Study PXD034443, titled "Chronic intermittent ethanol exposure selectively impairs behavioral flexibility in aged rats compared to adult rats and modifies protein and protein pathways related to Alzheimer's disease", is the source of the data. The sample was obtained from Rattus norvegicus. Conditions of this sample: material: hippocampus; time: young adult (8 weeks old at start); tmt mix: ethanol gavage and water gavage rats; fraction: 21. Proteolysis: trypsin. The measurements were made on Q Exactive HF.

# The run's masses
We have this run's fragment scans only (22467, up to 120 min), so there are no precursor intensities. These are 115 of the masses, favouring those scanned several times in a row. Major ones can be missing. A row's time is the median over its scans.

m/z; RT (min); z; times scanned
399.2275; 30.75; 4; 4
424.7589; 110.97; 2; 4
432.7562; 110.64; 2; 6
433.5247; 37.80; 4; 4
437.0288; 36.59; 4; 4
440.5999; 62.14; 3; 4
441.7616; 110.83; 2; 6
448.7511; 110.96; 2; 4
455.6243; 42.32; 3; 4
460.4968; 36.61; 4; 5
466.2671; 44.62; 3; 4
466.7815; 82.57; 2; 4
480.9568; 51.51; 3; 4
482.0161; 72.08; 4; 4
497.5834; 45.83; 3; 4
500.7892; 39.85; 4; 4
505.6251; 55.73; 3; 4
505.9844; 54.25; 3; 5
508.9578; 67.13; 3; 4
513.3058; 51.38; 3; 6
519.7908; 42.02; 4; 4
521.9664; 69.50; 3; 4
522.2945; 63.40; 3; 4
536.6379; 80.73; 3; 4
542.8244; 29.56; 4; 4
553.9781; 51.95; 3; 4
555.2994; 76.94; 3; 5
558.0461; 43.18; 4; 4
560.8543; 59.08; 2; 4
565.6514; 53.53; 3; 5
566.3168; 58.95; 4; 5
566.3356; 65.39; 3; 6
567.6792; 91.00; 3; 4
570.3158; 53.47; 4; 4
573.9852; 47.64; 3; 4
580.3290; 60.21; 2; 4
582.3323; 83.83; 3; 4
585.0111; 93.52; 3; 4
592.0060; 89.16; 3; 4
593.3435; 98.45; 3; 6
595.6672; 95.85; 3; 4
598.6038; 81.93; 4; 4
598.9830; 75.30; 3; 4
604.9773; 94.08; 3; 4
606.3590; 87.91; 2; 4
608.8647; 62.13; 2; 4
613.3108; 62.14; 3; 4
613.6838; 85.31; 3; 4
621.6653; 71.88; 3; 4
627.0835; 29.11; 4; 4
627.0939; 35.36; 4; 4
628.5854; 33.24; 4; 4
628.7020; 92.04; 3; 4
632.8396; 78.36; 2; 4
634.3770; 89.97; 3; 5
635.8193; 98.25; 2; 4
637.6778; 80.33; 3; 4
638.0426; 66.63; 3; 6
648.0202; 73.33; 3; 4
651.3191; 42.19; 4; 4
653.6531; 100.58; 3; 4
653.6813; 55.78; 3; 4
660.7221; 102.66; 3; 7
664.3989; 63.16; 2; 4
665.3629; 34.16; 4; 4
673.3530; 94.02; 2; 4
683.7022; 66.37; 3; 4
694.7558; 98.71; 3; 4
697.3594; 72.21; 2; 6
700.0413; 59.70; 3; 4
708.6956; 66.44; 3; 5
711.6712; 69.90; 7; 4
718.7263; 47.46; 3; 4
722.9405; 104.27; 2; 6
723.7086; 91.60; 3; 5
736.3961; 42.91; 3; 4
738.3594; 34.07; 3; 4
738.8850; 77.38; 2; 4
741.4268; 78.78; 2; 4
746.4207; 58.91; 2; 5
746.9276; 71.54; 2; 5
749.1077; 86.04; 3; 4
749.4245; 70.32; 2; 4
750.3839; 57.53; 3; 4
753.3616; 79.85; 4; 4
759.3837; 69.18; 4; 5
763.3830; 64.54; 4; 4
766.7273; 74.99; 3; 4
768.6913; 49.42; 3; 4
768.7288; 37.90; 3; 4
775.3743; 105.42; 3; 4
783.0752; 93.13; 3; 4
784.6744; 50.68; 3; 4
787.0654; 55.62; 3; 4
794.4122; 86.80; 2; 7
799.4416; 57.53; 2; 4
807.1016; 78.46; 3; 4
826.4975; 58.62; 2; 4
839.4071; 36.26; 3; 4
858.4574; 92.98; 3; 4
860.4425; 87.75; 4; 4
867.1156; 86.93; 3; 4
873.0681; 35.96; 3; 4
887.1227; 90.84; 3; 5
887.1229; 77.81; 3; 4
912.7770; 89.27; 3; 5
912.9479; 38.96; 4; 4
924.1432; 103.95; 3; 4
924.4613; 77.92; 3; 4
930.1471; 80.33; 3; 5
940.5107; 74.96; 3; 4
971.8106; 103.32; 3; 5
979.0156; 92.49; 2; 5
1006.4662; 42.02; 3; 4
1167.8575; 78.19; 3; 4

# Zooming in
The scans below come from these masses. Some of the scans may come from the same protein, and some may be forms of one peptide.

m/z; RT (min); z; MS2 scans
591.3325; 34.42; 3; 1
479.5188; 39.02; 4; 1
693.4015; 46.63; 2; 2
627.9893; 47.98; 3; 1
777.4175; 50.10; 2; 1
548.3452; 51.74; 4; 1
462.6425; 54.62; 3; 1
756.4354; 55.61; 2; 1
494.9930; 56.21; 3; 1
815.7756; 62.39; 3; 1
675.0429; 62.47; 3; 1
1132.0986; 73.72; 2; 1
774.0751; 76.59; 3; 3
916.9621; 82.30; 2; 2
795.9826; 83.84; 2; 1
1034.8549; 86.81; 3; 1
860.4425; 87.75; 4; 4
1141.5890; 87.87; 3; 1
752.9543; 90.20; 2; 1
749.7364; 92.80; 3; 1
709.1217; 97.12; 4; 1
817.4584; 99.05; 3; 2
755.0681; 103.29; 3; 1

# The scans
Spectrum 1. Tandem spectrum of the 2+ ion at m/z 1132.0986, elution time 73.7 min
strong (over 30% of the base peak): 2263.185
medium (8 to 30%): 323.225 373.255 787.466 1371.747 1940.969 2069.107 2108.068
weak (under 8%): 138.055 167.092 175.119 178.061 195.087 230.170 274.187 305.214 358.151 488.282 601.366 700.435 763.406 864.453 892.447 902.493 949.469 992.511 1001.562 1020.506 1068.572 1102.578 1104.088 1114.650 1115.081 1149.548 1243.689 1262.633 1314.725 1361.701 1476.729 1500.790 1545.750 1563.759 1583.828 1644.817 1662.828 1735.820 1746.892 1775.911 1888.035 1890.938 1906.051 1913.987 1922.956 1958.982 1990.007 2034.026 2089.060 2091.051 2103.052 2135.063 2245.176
Ranking: {"(tmtpro)-GHYTEGAELVDSVLDVVR": "99%"}
From: Tubulin beta-5 chain (Tubb5, P69897) (or a close relative)
Peak labels: y1 at 175.119, y2 at 274.187, tag ion at 305.214, y3 at 373.255, y4 at 488.282, y5 at 601.366, y6 at 700.435, b4 at 763.406, y7 at 787.466, a5 at 864.453, b5 at 892.447, y8 at 902.493, b6 at 949.469, a7 at 992.511, y9 at 1001.562, b7 at 1020.506, y10 at 1114.650, b8 at 1149.548, y11 at 1243.689, b9 at 1262.633, y12 at 1314.725, b10 at 1361.701, y13 at 1371.747, b11 at 1476.729, y14 at 1500.790, b12-H2O at 1545.750, b12 at 1563.759, y15-H2O at 1583.828, b13-H2O at 1644.817, b13 at 1662.828, y16-H2O at 1746.892, b14 at 1775.911, b15 at 1890.938, b16 at 1990.007, b17 at 2089.060, precursor at 2263.185

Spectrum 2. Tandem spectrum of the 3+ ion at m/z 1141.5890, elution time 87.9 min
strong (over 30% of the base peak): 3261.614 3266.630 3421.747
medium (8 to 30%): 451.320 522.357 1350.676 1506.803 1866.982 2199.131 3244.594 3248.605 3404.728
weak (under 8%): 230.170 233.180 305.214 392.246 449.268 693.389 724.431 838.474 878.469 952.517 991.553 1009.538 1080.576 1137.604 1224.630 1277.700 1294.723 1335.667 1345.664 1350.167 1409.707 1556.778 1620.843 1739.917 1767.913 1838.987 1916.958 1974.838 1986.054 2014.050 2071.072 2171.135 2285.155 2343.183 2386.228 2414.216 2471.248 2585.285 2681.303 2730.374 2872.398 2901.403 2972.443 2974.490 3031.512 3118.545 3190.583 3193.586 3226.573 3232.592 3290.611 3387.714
Ranking: {"(tmtpro)-SGPFGQIFRPDNFVFGQSGAGNNW(ox)AK(tmtpro)": "90%"}
From: Tubulin beta-5 chain (Tubb5, P69897) (or a close relative)
Peak labels: tag ion at 305.214, b1 at 392.246, b2 at 449.268, y1 at 451.320, y2 at 522.357, b4 at 693.389, y3 at 724.431, y4 at 838.474, b6 at 878.469, y5 at 952.517, b7 at 991.553, y6 at 1009.538, y7 at 1080.576, y8 at 1137.604, y9 at 1224.630, b9-NH3 at 1277.700, b9 at 1294.723, y10-NH3 at 1335.667, b23²⁺ at 1350.167, b23²⁺+i at 1350.676, y11 at 1409.707, b11 at 1506.803, y12 at 1556.778, b12 at 1620.843, a13 at 1739.917, b13 at 1767.913, a14 at 1838.987, b14 at 1866.982, y15 at 1916.958, a15 at 1986.054, b15 at 2014.050, b16 at 2071.072, a17 at 2171.135, b17 at 2199.131, y18 at 2285.155, b19 at 2343.183, a20 at 2386.228, b20 at 2414.216, b21 at 2471.248, b22 at 2585.285, b23-H2O at 2681.303, y22 at 2730.374, b24 at 2901.403, b25 at 2972.443, y24 at 2974.490, y25 at 3031.512

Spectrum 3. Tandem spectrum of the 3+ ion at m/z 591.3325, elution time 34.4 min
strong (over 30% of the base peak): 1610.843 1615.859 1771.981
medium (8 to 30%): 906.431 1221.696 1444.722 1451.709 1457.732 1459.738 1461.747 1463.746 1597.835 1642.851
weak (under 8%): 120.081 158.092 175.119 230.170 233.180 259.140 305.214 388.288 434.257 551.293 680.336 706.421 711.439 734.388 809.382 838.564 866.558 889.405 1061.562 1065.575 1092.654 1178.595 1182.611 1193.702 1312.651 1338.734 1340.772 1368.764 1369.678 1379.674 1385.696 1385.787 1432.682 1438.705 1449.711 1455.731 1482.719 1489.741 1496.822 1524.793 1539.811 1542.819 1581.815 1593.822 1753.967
Ranking: {"(tmtpro)-EK(tmtpro)PEEFQTR": "99%"}
From: Catenin alpha-2 (Ctnna2, A0ABK0LFY4)
Peak labels: immonium F at 120.081, y1-NH3 at 158.092, y1 at 175.119, y2-NH3 at 259.140, tag ion at 305.214, b1 at 434.257, y4 at 551.293, y5 at 680.336, y6 at 809.382, a2 at 838.564, b2 at 866.558, y7-NH3 at 889.405, y7 at 906.431, b4 at 1092.654, a5 at 1193.702, b5 at 1221.696, y8 at 1338.734, a6 at 1340.772, b6 at 1368.764, b7 at 1496.822, precursor at 1771.981

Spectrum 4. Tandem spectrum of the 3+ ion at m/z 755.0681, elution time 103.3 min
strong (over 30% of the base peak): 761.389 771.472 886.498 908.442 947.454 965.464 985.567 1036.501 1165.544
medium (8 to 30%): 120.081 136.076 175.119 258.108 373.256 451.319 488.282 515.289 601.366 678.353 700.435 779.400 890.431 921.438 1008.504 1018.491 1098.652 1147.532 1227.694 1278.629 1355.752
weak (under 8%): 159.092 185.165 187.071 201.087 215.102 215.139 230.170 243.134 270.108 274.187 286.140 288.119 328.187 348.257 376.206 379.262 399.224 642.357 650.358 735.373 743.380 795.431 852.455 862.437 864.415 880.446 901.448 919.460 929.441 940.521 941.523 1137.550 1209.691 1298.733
Ranking: {"(tmtpro)-GH(ox)YTEGAELVDAVLDVVR": "70%"}
From: a variant or close relative of Tubulin beta-5 chain (Tubb5, P69897), if the peptide is right
Peak labels: immonium Y at 136.076, y1 at 175.119, int. EG at 187.071, int. AE at 201.087, int. VD at 215.102, int. EL-CO at 215.139, int. EL at 243.134, int. EGA at 258.108, int. TEG-H2O at 270.108, y2 at 274.187, int. VDA at 286.140, int. TEG at 288.119, int. LVD at 328.187, y3 at 373.256, int. LVDA at 399.224, y4 at 488.282, b2 at 515.289, y5 at 601.366, a3 at 650.358, b3 at 678.353, y6 at 700.435, b4-H2O at 761.389, y7 at 771.472, b4 at 779.400, a5 at 880.446, y8 at 886.498, b5-H2O at 890.431, b5 at 908.442, b6-H2O at 947.454, b6 at 965.464, y9 at 985.567, a7 at 1008.504, b7-H2O at 1018.491, b7 at 1036.501, y10 at 1098.652, a8 at 1137.550, b8-H2O at 1147.532, b8 at 1165.544, y11-H2O at 1209.691, y11 at 1227.694, b9 at 1278.629, y12 at 1298.733, y13 at 1355.752

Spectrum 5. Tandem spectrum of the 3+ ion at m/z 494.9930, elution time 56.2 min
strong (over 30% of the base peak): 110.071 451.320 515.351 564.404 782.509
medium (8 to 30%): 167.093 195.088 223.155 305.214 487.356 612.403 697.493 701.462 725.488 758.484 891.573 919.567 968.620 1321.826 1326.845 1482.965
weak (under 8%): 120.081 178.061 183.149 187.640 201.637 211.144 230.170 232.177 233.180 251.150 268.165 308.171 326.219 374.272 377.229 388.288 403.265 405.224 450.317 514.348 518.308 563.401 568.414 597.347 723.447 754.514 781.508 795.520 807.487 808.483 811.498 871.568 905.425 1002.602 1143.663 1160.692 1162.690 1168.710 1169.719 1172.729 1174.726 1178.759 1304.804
Ranking: {"(tmtpro)-PLPLGHIK(tmtpro)": "99%"}
From: Leukotriene A-4 hydrolase (Lta4h, P30349)
Peak labels: immonium H at 110.071, int. GH-CO at 167.093, int. LP-CO at 183.149, int. GH at 195.088, int. LP at 211.144, int. HI-CO at 223.155, int. HI at 251.150, int. PLG at 268.165, tag ion at 305.214, int. LGH at 308.171, a1 at 374.272, int. PLGH at 405.224, y1 at 451.320, a2 at 487.356, b2 at 515.351, int. PLGHI at 518.308, y2 at 564.404, b3 at 612.403, a4 at 697.493, y3 at 701.462, b4 at 725.488, a5 at 754.514, y4 at 758.484, b5 at 782.509, y5 at 871.568, a6 at 891.573, b6 at 919.567, y6 at 968.620, precursor at 1482.965

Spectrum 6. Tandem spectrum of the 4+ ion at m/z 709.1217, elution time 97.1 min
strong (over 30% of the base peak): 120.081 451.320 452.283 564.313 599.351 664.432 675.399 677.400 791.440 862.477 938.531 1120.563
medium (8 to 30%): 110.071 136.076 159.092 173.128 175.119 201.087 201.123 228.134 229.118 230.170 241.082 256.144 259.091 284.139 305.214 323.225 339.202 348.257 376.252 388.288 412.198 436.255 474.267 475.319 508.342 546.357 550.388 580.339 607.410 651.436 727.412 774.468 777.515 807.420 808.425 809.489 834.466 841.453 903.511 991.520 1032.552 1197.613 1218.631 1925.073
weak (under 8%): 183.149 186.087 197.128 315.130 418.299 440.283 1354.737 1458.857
Ranking: {"(tmtpro)-AVAEVEEMC(cam)NILSM(ox)EGVTVK(tmtpro)": "60%", "(tmtpro)-AVAEVEEM(ox)C(cam)NILSMEGVTVK(tmtpro)": "35%"}
Positional isomers that this scan does not fully resolve.
From: Glycine amidinotransferase, mitochondrial (Gatm, P50442)
Peak labels for the first candidate: tag ion at 305.214, a1 at 348.257, b1 at 376.252, y1 at 451.320, b2 at 475.319, b3 at 546.357, y2 at 550.388, y3 at 651.436, b4 at 675.399, b5 at 774.468, b6 at 903.511, b7 at 1032.552

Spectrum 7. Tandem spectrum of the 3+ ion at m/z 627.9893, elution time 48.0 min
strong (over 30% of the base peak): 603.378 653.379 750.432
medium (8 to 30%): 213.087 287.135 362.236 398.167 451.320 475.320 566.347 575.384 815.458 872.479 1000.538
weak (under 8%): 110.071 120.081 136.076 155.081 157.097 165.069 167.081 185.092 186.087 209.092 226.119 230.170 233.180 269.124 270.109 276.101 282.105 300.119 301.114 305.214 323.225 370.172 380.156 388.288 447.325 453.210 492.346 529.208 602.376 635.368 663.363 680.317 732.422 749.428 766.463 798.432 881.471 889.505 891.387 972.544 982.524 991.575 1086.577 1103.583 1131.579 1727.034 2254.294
Ranking: {"M(ox)QVMTHFPGAISDK(tmtpro)": "85%"}
From: D-beta-hydroxybutyrate dehydrogenase, mitochondrial (Bdh1, P29147)
Peak labels: immonium H at 110.071, immonium F at 120.081, b2 at 276.101, tag ion at 305.214, y1 at 451.320, y2 at 566.347, y3-H2O at 635.368, y3 at 653.379, b6-CH4SO at 680.317, y4 at 766.463, b7 at 891.387, y7 at 991.575

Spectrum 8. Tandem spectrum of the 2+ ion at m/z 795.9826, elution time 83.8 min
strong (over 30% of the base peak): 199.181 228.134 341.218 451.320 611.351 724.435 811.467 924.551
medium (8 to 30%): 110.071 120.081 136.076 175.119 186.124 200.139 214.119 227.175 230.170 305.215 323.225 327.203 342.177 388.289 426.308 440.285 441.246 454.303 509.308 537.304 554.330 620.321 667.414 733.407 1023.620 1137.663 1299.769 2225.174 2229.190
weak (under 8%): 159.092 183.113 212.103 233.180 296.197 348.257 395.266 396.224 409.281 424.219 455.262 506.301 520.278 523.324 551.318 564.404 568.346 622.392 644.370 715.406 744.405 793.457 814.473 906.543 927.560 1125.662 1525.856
Ranking: {"LININVLSIC(cam)K(tmtpro)": "99%"}
From: Very-long-chain 3-oxoacyl-CoA reductase (Hsd17b12, Q6P7R8)
Peak labels: int. NV-CO at 186.124, a2 at 199.181, int. IN-CO at 200.139, int. NV at 214.119, b2 at 227.175, int. IN at 228.134, tag ion at 305.215, int. INV at 327.203, b3 at 341.218, int. NIN at 342.177, a4 at 426.308, int. INVL at 440.285, int. NINV at 441.246, y1 at 451.320, b4 at 454.303, int. ININ at 455.262, b5-NH3 at 551.318, b5 at 568.346, y2 at 611.351, b6 at 667.414, y3 at 724.435, y4-H2O at 793.457, y4 at 811.467, y5-H2O at 906.543, y5 at 924.551, y6 at 1023.620, y7 at 1137.663

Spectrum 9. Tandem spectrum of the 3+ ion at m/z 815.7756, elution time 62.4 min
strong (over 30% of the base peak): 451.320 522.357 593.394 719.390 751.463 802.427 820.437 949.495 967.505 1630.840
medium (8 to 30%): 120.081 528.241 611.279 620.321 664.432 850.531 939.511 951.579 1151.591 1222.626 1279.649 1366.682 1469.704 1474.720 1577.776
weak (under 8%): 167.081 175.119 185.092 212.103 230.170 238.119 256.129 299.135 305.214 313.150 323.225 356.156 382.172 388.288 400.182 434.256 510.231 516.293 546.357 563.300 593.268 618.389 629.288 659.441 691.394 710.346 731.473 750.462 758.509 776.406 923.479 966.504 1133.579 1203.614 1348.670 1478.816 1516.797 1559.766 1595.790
Ranking: {"(tmtpro)-EEGVTFPSAGSQTVSAAAK(tmtpro)": "99%"}
From: Signal transducing adapter molecule 2 (Stam2, Q5XHY7)
Peak labels: immonium F at 120.081, int. PS-H2O at 167.081, int. PS at 185.092, int. PSA-H2O at 238.119, int. PSA at 256.129, tag ion at 305.214, int. PSAG at 313.150, int. PSAGS at 400.182, b1 at 434.256, y1 at 451.320, y2 at 522.357, int. PSAGSQ at 528.241, b2 at 563.300, y3 at 593.394, b3 at 620.321, y4 at 664.432, a4 at 691.394, b4 at 719.390, y5 at 751.463, b5-H2O at 802.427, b5 at 820.437, y6 at 850.531, a6 at 939.511, b6-H2O at 949.495, y7 at 951.579, b6 at 967.505, b8-H2O at 1133.579, b8 at 1151.591, b9 at 1222.626, b10 at 1279.649, b11-H2O at 1348.670, b11 at 1366.682, y13 at 1478.816, b13-H2O at 1577.776, b13 at 1595.790

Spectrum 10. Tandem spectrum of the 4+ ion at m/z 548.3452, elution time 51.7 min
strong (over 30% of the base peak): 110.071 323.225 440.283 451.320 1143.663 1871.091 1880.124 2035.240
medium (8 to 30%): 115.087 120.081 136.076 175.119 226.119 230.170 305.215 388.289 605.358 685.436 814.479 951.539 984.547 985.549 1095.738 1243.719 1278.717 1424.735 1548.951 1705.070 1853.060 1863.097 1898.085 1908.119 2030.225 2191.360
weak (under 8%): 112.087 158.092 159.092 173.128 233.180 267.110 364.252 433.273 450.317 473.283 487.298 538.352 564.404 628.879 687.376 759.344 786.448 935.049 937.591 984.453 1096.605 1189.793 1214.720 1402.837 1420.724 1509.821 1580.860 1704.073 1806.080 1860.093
Ranking: {"(tmtpro)-K(tmtpro)LSLRPTVAELQAR": "90%"}
From: Phosphatase and actin regulator (Phactr2, A0A8I5ZSY0)
Peak labels: immonium R-NH3 at 112.087, y1-NH3 at 158.092, y1 at 175.119, tag ion at 305.215, y4 at 487.298, y6 at 687.376, y7 at 786.448, y9 at 984.547, b5-NH3 at 1189.793, b10 at 1704.073, b10+i at 1705.070

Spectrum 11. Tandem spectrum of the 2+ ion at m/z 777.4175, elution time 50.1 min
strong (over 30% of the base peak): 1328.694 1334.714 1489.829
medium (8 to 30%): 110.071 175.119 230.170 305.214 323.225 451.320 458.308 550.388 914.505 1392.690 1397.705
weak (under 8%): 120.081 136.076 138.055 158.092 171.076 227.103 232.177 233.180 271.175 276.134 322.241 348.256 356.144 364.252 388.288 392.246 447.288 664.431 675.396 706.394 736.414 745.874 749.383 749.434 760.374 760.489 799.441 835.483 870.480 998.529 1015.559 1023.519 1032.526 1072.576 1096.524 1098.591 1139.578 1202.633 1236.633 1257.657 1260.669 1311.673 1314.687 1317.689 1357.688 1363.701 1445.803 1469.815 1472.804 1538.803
Ranking: {"(tmtpro)-SM(ox)TNINDGLLR": "90%"}
From: Inter-alpha-trypsin inhibitor heavy chain H3 (Itih3, Q63416)
Peak labels: y1-NH3 at 158.092, y1 at 175.119, y2-NH3 at 271.175, tag ion at 305.214, a1 at 364.252, b1 at 392.246, y4 at 458.308, y8 at 914.505, y9-NH3 at 998.529, y9 at 1015.559, b7-CH4SO at 1032.526, b7 at 1096.524, y10-CH4SO at 1098.591, b9-CH4SO at 1202.633

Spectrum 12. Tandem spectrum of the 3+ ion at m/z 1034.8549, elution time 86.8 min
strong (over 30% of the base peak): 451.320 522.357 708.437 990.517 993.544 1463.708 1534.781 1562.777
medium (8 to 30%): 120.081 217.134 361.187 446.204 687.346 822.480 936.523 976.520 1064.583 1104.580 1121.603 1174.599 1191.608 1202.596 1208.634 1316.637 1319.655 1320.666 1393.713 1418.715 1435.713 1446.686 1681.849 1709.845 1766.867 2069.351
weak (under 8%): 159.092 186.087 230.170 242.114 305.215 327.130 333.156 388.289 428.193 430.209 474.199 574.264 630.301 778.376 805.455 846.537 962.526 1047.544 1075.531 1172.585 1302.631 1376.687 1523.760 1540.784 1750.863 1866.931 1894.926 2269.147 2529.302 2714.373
Ranking: {"SGPFGQIFRPDNFVFGQSGAGNNWAK(tmtpro)": "99%"}
From: Tubulin beta-5 chain (Tubb5, P69897) (or a close relative)
Peak labels: immonium F at 120.081, immonium W at 159.092, int. GQ at 186.087, b3 at 242.114, tag ion at 305.215, int. PDN at 327.130, int. FGQ at 333.156, int. NFV at 361.187, b5-H2O at 428.193, int. PFGQ at 430.209, b5 at 446.204, y1 at 451.320, int. PDNF at 474.199, y2 at 522.357, b6 at 574.264, b7 at 687.346, y3 at 708.437, y4-NH3 at 805.455, y4 at 822.480, y5 at 936.523, a9 at 962.526, y6-NH3 at 976.520, b9 at 990.517, y6 at 993.544, y7 at 1064.583, y8-NH3 at 1104.580, y8 at 1121.603, a11 at 1174.599, y9-NH3 at 1191.608, b11 at 1202.596, y9 at 1208.634, b12 at 1316.637, y21-NH3²⁺ at 1320.666, y11-NH3 at 1376.687, y11 at 1393.713, a13 at 1435.713, b13-NH3 at 1446.686, b13 at 1463.708, y12-NH3 at 1523.760, a14 at 1534.781, y12 at 1540.784, b14 at 1562.777, a15 at 1681.849, b15 at 1709.845, b16 at 1766.867, a17 at 1866.931, b17 at 1894.926, y18 at 2269.147, y20 at 2529.302, y22 at 2714.373

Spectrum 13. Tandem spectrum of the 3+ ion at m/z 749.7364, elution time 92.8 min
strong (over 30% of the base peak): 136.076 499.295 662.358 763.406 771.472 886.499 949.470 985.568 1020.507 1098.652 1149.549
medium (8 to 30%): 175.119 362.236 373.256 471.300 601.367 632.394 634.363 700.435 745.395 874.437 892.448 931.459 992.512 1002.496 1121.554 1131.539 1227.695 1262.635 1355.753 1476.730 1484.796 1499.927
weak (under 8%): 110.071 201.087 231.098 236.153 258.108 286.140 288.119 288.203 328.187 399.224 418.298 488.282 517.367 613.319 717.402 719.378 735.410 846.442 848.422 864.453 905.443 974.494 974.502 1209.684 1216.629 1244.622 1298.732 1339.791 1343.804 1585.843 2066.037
Ranking: {"(tmtpro)-GHYTEGAELVDAVLDVVR": "99%"}
From: a variant or close relative of Tubulin beta-5 chain (Tubb5, P69897)
Peak labels: immonium H at 110.071, immonium Y at 136.076, y1 at 175.119, int. AE at 201.087, int. TE at 231.098, int. EGA at 258.108, int. VDA at 286.140, int. TEG at 288.119, int. LVD at 328.187, b1 at 362.236, y3 at 373.256, int. LVDA at 399.224, a2 at 471.300, y4 at 488.282, b2 at 499.295, y5 at 601.367, a3 at 634.363, b3 at 662.358, y6 at 700.435, a4 at 735.410, b4-H2O at 745.395, b4 at 763.406, y7 at 771.472, a5 at 864.453, b5-H2O at 874.437, y8 at 886.499, b5 at 892.448, b6-H2O at 931.459, b6 at 949.470, y9 at 985.568, a7 at 992.512, b7-H2O at 1002.496, b7 at 1020.507, y10 at 1098.652, a8 at 1121.554, b8-H2O at 1131.539, b8 at 1149.549, y11-H2O at 1209.684, y11 at 1227.695, b9-H2O at 1244.622, b9 at 1262.635, y12 at 1298.732, y13 at 1355.753, b11 at 1476.730, y14 at 1484.796, y15 at 1585.843

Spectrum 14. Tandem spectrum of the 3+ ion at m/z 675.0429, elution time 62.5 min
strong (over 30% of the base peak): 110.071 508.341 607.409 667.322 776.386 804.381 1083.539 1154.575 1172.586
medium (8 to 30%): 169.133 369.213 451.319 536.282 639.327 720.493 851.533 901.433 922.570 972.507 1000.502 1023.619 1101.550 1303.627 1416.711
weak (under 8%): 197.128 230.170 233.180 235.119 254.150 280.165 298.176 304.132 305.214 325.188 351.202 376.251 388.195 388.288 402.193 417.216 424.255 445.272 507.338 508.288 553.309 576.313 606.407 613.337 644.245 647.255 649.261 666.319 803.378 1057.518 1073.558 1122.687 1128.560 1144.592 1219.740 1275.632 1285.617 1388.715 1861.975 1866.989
Ranking: {"(tmtpro)-AC(cam)MHPVTAMLVGK(tmtpro)": "99%"}
From: Leukotriene A-4 hydrolase (Lta4h, P30349)
Peak labels: immonium H at 110.071, int. PV-CO at 169.133, int. PV at 197.128, int. HP at 235.119, int. PVT-H2O at 280.165, int. PVT at 298.176, int. TAM at 304.132, tag ion at 305.214, int. PVTA at 369.213, b1 at 376.251, int. TAML at 417.216, y1 at 451.319, a2 at 508.288, y2 at 508.341, b2 at 536.282, y3 at 607.409, int. PVTAML at 613.337, a3 at 639.327, b3 at 667.322, y4 at 720.493, a4 at 776.386, b4 at 804.381, y5 at 851.533, b5 at 901.433, y6 at 922.570, a6 at 972.507, b6 at 1000.502, y7 at 1023.619, a7 at 1073.558, b7-H2O at 1083.539, b7 at 1101.550, y8 at 1122.687, a8 at 1144.592, b8-H2O at 1154.575, b8 at 1172.586, y9 at 1219.740, a9 at 1275.632, b9-H2O at 1285.617, b9 at 1303.627, a10 at 1388.715, b10 at 1416.711

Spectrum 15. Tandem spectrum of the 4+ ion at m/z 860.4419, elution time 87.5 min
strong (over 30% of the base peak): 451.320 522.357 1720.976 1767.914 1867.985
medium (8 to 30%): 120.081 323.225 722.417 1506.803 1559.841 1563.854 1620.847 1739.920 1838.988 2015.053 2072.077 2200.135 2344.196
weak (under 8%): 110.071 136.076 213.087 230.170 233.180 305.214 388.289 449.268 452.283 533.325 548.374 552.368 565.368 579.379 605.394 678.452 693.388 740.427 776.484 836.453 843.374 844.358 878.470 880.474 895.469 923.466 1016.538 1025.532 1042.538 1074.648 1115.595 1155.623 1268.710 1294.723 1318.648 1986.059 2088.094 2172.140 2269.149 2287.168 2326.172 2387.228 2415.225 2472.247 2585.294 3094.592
Ranking: {"(tmtpro)-SGPFGQIFRPDNFVFGQSGAGNNW(diox)AK(tmtpro)": "40%"}
From: Tubulin beta-5 chain (Tubb5, P69897) (or a close relative), if the peptide is right
Peak labels: immonium F at 120.081, tag ion at 305.214, b2 at 449.268, y1 at 451.320, y2 at 522.357, b4 at 693.388, y3-H2O at 722.417, y3 at 740.427, y4-H2O at 836.453, b6 at 878.470, y6 at 1025.532, b9 at 1294.723, b11 at 1506.803, b12 at 1620.847, a13 at 1739.920, b13 at 1767.914, b18-NH3 at 2269.149, b19-NH3 at 2326.172, b22 at 2585.294

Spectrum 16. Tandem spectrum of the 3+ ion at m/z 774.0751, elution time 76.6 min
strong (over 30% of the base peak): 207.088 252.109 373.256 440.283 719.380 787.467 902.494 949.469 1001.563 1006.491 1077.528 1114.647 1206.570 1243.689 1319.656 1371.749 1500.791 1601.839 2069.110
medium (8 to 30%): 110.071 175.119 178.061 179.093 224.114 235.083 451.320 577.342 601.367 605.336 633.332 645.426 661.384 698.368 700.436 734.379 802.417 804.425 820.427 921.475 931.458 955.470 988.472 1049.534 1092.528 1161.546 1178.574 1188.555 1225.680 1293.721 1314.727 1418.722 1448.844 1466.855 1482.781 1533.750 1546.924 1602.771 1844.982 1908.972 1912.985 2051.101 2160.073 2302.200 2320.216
Relative to scan 1, this peptide measures about 57.02 Da heavier. Shared peaks include that scan's y7, y8, y9, y10, y11, y12, y13 and y14. Moved by the same mass: that scan's b4 to 820.427, b5 to 949.469, b6 to 1006.491, b7 to 1077.528, b8 to 1206.570.
Ranking: {"(tmtpro)-GH(cam)YTEGAELVDSVLDVVR": "70%"}
From: Tubulin beta-5 chain (Tubb5, P69897) (or a close relative), if the peptide is right
Peak labels: immonium H at 110.071, y1 at 175.119, y3 at 373.256, y5 at 601.367, y6 at 700.436, b3 at 719.380, y7 at 787.467, b4-H2O at 802.417, b4 at 820.427, y8 at 902.494, a5 at 921.475, b5-H2O at 931.458, b5 at 949.469, b6-H2O at 988.472, y9 at 1001.563, b6 at 1006.491, a7 at 1049.534, b7 at 1077.528, y10 at 1114.647, a8 at 1178.574, b8-H2O at 1188.555, b8 at 1206.570, y11-H2O at 1225.680, y11 at 1243.689, y12 at 1314.727, b9 at 1319.656, y13 at 1371.749, b10 at 1418.722, y14-H2O at 1482.781, y14 at 1500.791, b11 at 1533.750, y15 at 1601.839, b12-H2O at 1602.771, precursor at 2320.216

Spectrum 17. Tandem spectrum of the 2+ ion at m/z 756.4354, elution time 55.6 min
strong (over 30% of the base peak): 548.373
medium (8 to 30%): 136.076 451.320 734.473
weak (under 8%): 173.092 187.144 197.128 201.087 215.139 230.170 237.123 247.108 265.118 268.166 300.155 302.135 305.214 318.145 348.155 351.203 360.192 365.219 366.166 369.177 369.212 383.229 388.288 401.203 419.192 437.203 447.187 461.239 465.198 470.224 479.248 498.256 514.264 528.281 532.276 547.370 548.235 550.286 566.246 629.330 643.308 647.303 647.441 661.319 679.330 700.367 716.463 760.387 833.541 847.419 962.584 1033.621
Ranking: {"LTYTAEVSVPK(tmtpro)": "99%"}
From: Leukotriene A-4 hydrolase (Lta4h, P30349)
Peak labels: immonium Y at 136.076, int. TA at 173.092, a2 at 187.144, b2-H2O at 197.128, int. AE at 201.087, b2 at 215.139, int. TY-CO at 237.123, int. TY-H2O at 247.108, int. TY at 265.118, int. AEV at 300.155, int. TAE at 302.135, tag ion at 305.214, int. TYT-H2O at 348.155, b3-H2O at 360.192, int. TYT at 366.166, int. VSVP at 383.229, int. TAEV at 401.203, int. TYTA at 437.203, y1 at 451.320, b4-H2O at 461.239, int. YTAE at 465.198, b4 at 479.248, b5-H2O at 532.276, y2 at 548.373, b5 at 550.286, y3 at 647.441, b6-H2O at 661.319, b6 at 679.330, y4-H2O at 716.463, y4 at 734.473, b7-H2O at 760.387, y5 at 833.541, b8-H2O at 847.419, y6 at 962.584, y7 at 1033.621

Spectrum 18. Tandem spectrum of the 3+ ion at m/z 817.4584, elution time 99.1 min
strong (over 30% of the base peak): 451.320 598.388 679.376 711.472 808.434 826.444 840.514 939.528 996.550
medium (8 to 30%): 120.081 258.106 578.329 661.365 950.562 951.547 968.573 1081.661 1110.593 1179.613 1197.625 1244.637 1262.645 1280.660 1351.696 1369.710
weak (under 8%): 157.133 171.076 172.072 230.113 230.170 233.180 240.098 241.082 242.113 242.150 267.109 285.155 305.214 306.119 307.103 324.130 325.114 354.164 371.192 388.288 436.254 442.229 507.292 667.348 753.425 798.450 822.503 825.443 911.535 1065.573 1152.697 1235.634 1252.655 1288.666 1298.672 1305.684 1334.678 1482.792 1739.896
Ranking: {"(tmtpro)-MAATFIGNSTAIQELFK(tmtpro)": "99%"}
From: a variant or close relative of Tubulin beta-5 chain (Tubb5, P69897)
Peak labels: immonium F at 120.081, int. GN at 172.072, int. QE-CO at 230.113, int. QE-H2O at 240.098, int. IQ at 242.150, int. QE at 258.106, int. IGN at 285.155, tag ion at 305.214, int. IQE at 371.192, b1 at 436.254, int. AIQE at 442.229, y1 at 451.320, b2 at 507.292, b3 at 578.329, y2 at 598.388, b4-H2O at 661.365, b4 at 679.376, y3 at 711.472, a5 at 798.450, b5-H2O at 808.434, y4-H2O at 822.503, b5 at 826.444, y4 at 840.514, a6 at 911.535, b6 at 939.528, y5-H2O at 950.562, y5-NH3 at 951.547, y5 at 968.573, b7 at 996.550, y6 at 1081.661, b8 at 1110.593, y7 at 1152.697, b9-H2O at 1179.613, b9 at 1197.625, b10-H2O at 1280.660, b10 at 1298.672, b11-H2O at 1351.696, b11 at 1369.710, b12 at 1482.792, b14 at 1739.896

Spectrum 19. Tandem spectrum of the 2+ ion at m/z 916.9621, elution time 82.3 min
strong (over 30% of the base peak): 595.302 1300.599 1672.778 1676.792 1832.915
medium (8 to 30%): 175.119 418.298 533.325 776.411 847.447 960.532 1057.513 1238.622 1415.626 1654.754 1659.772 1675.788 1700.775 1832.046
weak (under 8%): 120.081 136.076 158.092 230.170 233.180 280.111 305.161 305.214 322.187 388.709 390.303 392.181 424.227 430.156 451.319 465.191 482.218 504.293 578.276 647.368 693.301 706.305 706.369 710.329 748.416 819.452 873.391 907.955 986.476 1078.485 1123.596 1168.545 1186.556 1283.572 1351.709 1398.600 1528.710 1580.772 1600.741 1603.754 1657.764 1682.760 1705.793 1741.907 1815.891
Ranking: {"(tmtpro)-IDNEALYDIC(cam)FR": "99%"}
From: Tubulin beta-5 chain (Tubb5, P69897) (or a close relative)
Peak labels: immonium F at 120.081, immonium Y at 136.076, y1-NH3 at 158.092, y1 at 175.119, y2-NH3 at 305.161, tag ion at 305.214, y2 at 322.187, a1 at 390.303, int. LYD at 392.181, b1 at 418.298, int. DNEA at 430.156, y3-NH3 at 465.191, y3 at 482.218, b2 at 533.325, y4-NH3 at 578.276, y4 at 595.302, b3 at 647.368, y5-NH3 at 693.301, y5 at 710.329, a4 at 748.416, b4 at 776.411, a5 at 819.452, b5 at 847.447, y6 at 873.391, precursor-H2O²⁺ at 907.955, b6 at 960.532, y7 at 986.476, y8 at 1057.513, b7 at 1123.596, y9-H2O at 1168.545, y9 at 1186.556, b8 at 1238.622, y10-NH3 at 1283.572, y10 at 1300.599, b9 at 1351.709, y11-NH3 at 1398.600, y11 at 1415.626, precursor at 1832.915

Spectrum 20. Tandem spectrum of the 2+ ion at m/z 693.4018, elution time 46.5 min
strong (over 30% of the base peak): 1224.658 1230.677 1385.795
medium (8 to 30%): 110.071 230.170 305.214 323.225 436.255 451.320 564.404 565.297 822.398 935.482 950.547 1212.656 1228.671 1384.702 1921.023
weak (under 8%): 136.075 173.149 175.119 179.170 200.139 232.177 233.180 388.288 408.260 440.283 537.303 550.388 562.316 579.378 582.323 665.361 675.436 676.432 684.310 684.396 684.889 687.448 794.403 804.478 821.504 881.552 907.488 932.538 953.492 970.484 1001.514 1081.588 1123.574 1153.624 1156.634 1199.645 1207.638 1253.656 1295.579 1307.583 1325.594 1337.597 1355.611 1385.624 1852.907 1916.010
Ranking: {"(tmtpro)-MEDAALK(tmtpro)": "70%"}
Peak labels: tag ion at 305.214, a1 at 408.260, b1 at 436.255, y1 at 451.320, a2 at 537.303, y2 at 564.404, b2 at 565.297, precursor-H2O²⁺ at 684.396, precursor-NH3²⁺ at 684.889, a5 at 794.403, y5-NH3 at 804.478, y5 at 821.504, b5 at 822.398, a6 at 907.488, y6-H2O at 932.538, b6 at 935.482, y6 at 950.547, precursor at 1385.795

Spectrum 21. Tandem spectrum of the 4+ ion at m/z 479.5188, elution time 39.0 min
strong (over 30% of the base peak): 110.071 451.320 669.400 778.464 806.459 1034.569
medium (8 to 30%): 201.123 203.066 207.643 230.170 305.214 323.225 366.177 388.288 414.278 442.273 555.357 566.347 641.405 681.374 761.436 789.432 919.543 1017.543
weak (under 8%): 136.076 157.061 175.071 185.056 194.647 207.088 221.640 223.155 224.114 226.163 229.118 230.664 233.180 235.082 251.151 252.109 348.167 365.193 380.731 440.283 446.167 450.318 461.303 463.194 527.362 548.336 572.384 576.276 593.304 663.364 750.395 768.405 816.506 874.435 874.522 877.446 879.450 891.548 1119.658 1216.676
Ranking: {"(tmtpro)-HLNHLDISDDK(tmtpro)": "99%"}
From: Zyg-11 family member B, cell cycle regulator (Zyg11b, F1M8P2)
Peak labels: immonium H at 110.071, int. SD-CO at 175.071, int. SD-H2O at 185.056, int. IS at 201.123, int. SD at 203.066, b1²⁺ at 221.640, int. HL-CO at 223.155, int. NH-CO at 224.114, y1²⁺ at 226.163, int. LD at 229.118, int. HL at 251.151, int. NH at 252.109, tag ion at 305.214, int. LNH at 365.193, int. HLD at 366.177, a1 at 414.278, b1 at 442.273, y1 at 451.320, a2 at 527.362, y2-H2O at 548.336, b2 at 555.357, y2 at 566.347, a3 at 641.405, y3-H2O at 663.364, b3 at 669.400, y3 at 681.374, y4-H2O at 750.395, y4 at 768.405, a4 at 778.464, b4-NH3 at 789.432, b4 at 806.459, a5 at 891.548, b5 at 919.543, b6-NH3 at 1017.543, b6 at 1034.569, b8-H2O at 1216.676

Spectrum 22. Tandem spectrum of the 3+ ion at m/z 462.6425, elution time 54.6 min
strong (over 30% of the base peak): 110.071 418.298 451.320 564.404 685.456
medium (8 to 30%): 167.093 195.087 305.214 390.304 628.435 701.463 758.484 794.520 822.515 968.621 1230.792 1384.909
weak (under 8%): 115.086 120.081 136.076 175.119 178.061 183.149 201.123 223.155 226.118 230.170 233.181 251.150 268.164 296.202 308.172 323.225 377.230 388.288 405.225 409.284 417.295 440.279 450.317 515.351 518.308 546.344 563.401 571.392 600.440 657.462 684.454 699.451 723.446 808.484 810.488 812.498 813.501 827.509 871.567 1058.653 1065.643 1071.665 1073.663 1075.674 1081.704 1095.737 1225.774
Against scan 5, this peptide measures about 97.05 Da lighter. The peaks in common include scan 5's y1, y2, y3, y4, y5 and y6. Shifted by that mass: scan 5's b2 to 418.298 (b1 here), b3 to 515.351 (b2 here), b4 to 628.435 (b3 here), b5 to 685.456 (b4 here), b6 to 822.515 (b5 here).
Ranking: {"(tmtpro)-LPLGHIK(tmtpro)": "99%"}
From: Leukotriene A-4 hydrolase (Lta4h, P30349)
Peak labels: immonium H at 110.071, int. GH-CO at 167.093, int. GH at 195.087, int. HI-CO at 223.155, int. HI at 251.150, int. PLG at 268.164, tag ion at 305.214, int. LGH at 308.172, a1 at 390.304, int. PLGH at 405.225, b1 at 418.298, y1 at 451.320, b2 at 515.351, int. PLGHI at 518.308, y2 at 564.404, a3 at 600.440, b3 at 628.435, a4 at 657.462, b4 at 685.456, y3 at 701.463, y4 at 758.484, a5 at 794.520, b5 at 822.515, y5 at 871.567, y6 at 968.621

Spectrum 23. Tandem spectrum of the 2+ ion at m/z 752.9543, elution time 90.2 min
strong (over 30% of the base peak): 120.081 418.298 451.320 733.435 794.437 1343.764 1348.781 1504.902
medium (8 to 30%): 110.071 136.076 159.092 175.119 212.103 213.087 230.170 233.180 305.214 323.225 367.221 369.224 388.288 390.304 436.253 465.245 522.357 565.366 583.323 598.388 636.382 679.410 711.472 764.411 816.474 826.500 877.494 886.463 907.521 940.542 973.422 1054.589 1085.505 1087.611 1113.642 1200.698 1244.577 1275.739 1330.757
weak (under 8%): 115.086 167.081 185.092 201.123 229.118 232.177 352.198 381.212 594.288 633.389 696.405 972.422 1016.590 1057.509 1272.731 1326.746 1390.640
Ranking: {"(tmtpro)-LFNDLFK(tmtpro)": "99%"}
From: Sorting nexin 14 (Snx14, A0A8I6AT69)
Peak labels: immonium F at 120.081, tag ion at 305.214, a1 at 390.304, b1 at 418.298, y1 at 451.320, b2 at 565.366, y2 at 598.388, b3 at 679.410, y3 at 711.472, b4 at 794.437, y4 at 826.500, b5 at 907.521, y5 at 940.542, b6 at 1054.589, y6 at 1087.611, precursor at 1504.902

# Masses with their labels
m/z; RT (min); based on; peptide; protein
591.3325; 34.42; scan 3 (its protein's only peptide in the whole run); (tmtpro)-EK(tmtpro)PEEFQTR; Ctnna2 (rests on one peptide)
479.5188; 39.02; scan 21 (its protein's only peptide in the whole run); (tmtpro)-HLNHLDISDDK(tmtpro); Zyg11b (rests on one peptide)
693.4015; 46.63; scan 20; (tmtpro)-MEDAALK(tmtpro) (uncertain); -
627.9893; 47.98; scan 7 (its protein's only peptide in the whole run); M(ox)QVMTHFPGAISDK(tmtpro); Bdh1 (rests on one peptide)
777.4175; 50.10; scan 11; (tmtpro)-SM(ox)TNINDGLLR; Itih3
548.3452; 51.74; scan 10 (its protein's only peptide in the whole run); (tmtpro)-K(tmtpro)LSLRPTVAELQAR; Phactr2 (rests on one peptide)
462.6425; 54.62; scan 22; (tmtpro)-LPLGHIK(tmtpro); Lta4h
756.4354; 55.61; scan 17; LTYTAEVSVPK(tmtpro); Lta4h
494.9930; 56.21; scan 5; (tmtpro)-PLPLGHIK(tmtpro); Lta4h
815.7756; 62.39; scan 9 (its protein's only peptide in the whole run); (tmtpro)-EEGVTFPSAGSQTVSAAAK(tmtpro); Stam2 (rests on one peptide)
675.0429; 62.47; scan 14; (tmtpro)-AC(cam)MHPVTAMLVGK(tmtpro); Lta4h
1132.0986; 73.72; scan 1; (tmtpro)-GHYTEGAELVDSVLDVVR; Tubb5 (or a close relative)
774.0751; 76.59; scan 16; (tmtpro)-GH(cam)YTEGAELVDSVLDVVR (uncertain); Tubb5 (or a close relative), if the peptide is right
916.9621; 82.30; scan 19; (tmtpro)-IDNEALYDIC(cam)FR; Tubb5 (or a close relative)
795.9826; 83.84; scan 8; LININVLSIC(cam)K(tmtpro); Hsd17b12
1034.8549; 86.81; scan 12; SGPFGQIFRPDNFVFGQSGAGNNWAK(tmtpro); Tubb5 (or a close relative)
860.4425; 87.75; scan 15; (tmtpro)-SGPFGQIFRPDNFVFGQSGAGNNW(diox)AK(tmtpro) (only a guess); Tubb5 (or a close relative), if the peptide is right
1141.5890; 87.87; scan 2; (tmtpro)-SGPFGQIFRPDNFVFGQSGAGNNW(ox)AK(tmtpro); Tubb5 (or a close relative)
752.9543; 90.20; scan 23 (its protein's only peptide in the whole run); (tmtpro)-LFNDLFK(tmtpro); Snx14 (rests on one peptide)
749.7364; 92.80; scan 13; (tmtpro)-GHYTEGAELVDAVLDVVR; a variant or close relative of Tubb5
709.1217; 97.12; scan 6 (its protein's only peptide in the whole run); (tmtpro)-AVAEVEEMC(cam)NILSM(ox)EGVTVK(tmtpro) (site uncertain); Gatm (rests on one peptide)
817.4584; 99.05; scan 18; (tmtpro)-MAATFIGNSTAIQELFK(tmtpro); a variant or close relative of Tubb5
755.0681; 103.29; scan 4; (tmtpro)-GH(ox)YTEGAELVDAVLDVVR (uncertain); a variant or close relative of Tubb5, if the peptide is right

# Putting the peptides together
- Scans 1, 2, 12, 13, 18 and 19: 5 peptides of Tubulin beta-5 chain (Tubb5, P69897) or of its close relatives. Scans 4, 15 and 16 may belong here too.
- Scans 5, 14, 17 and 22: 4 peptides of Leukotriene A-4 hydrolase (Lta4h, P30349). These scans cover residues 155-165, 512-519 and 594-606 of its 611 residues.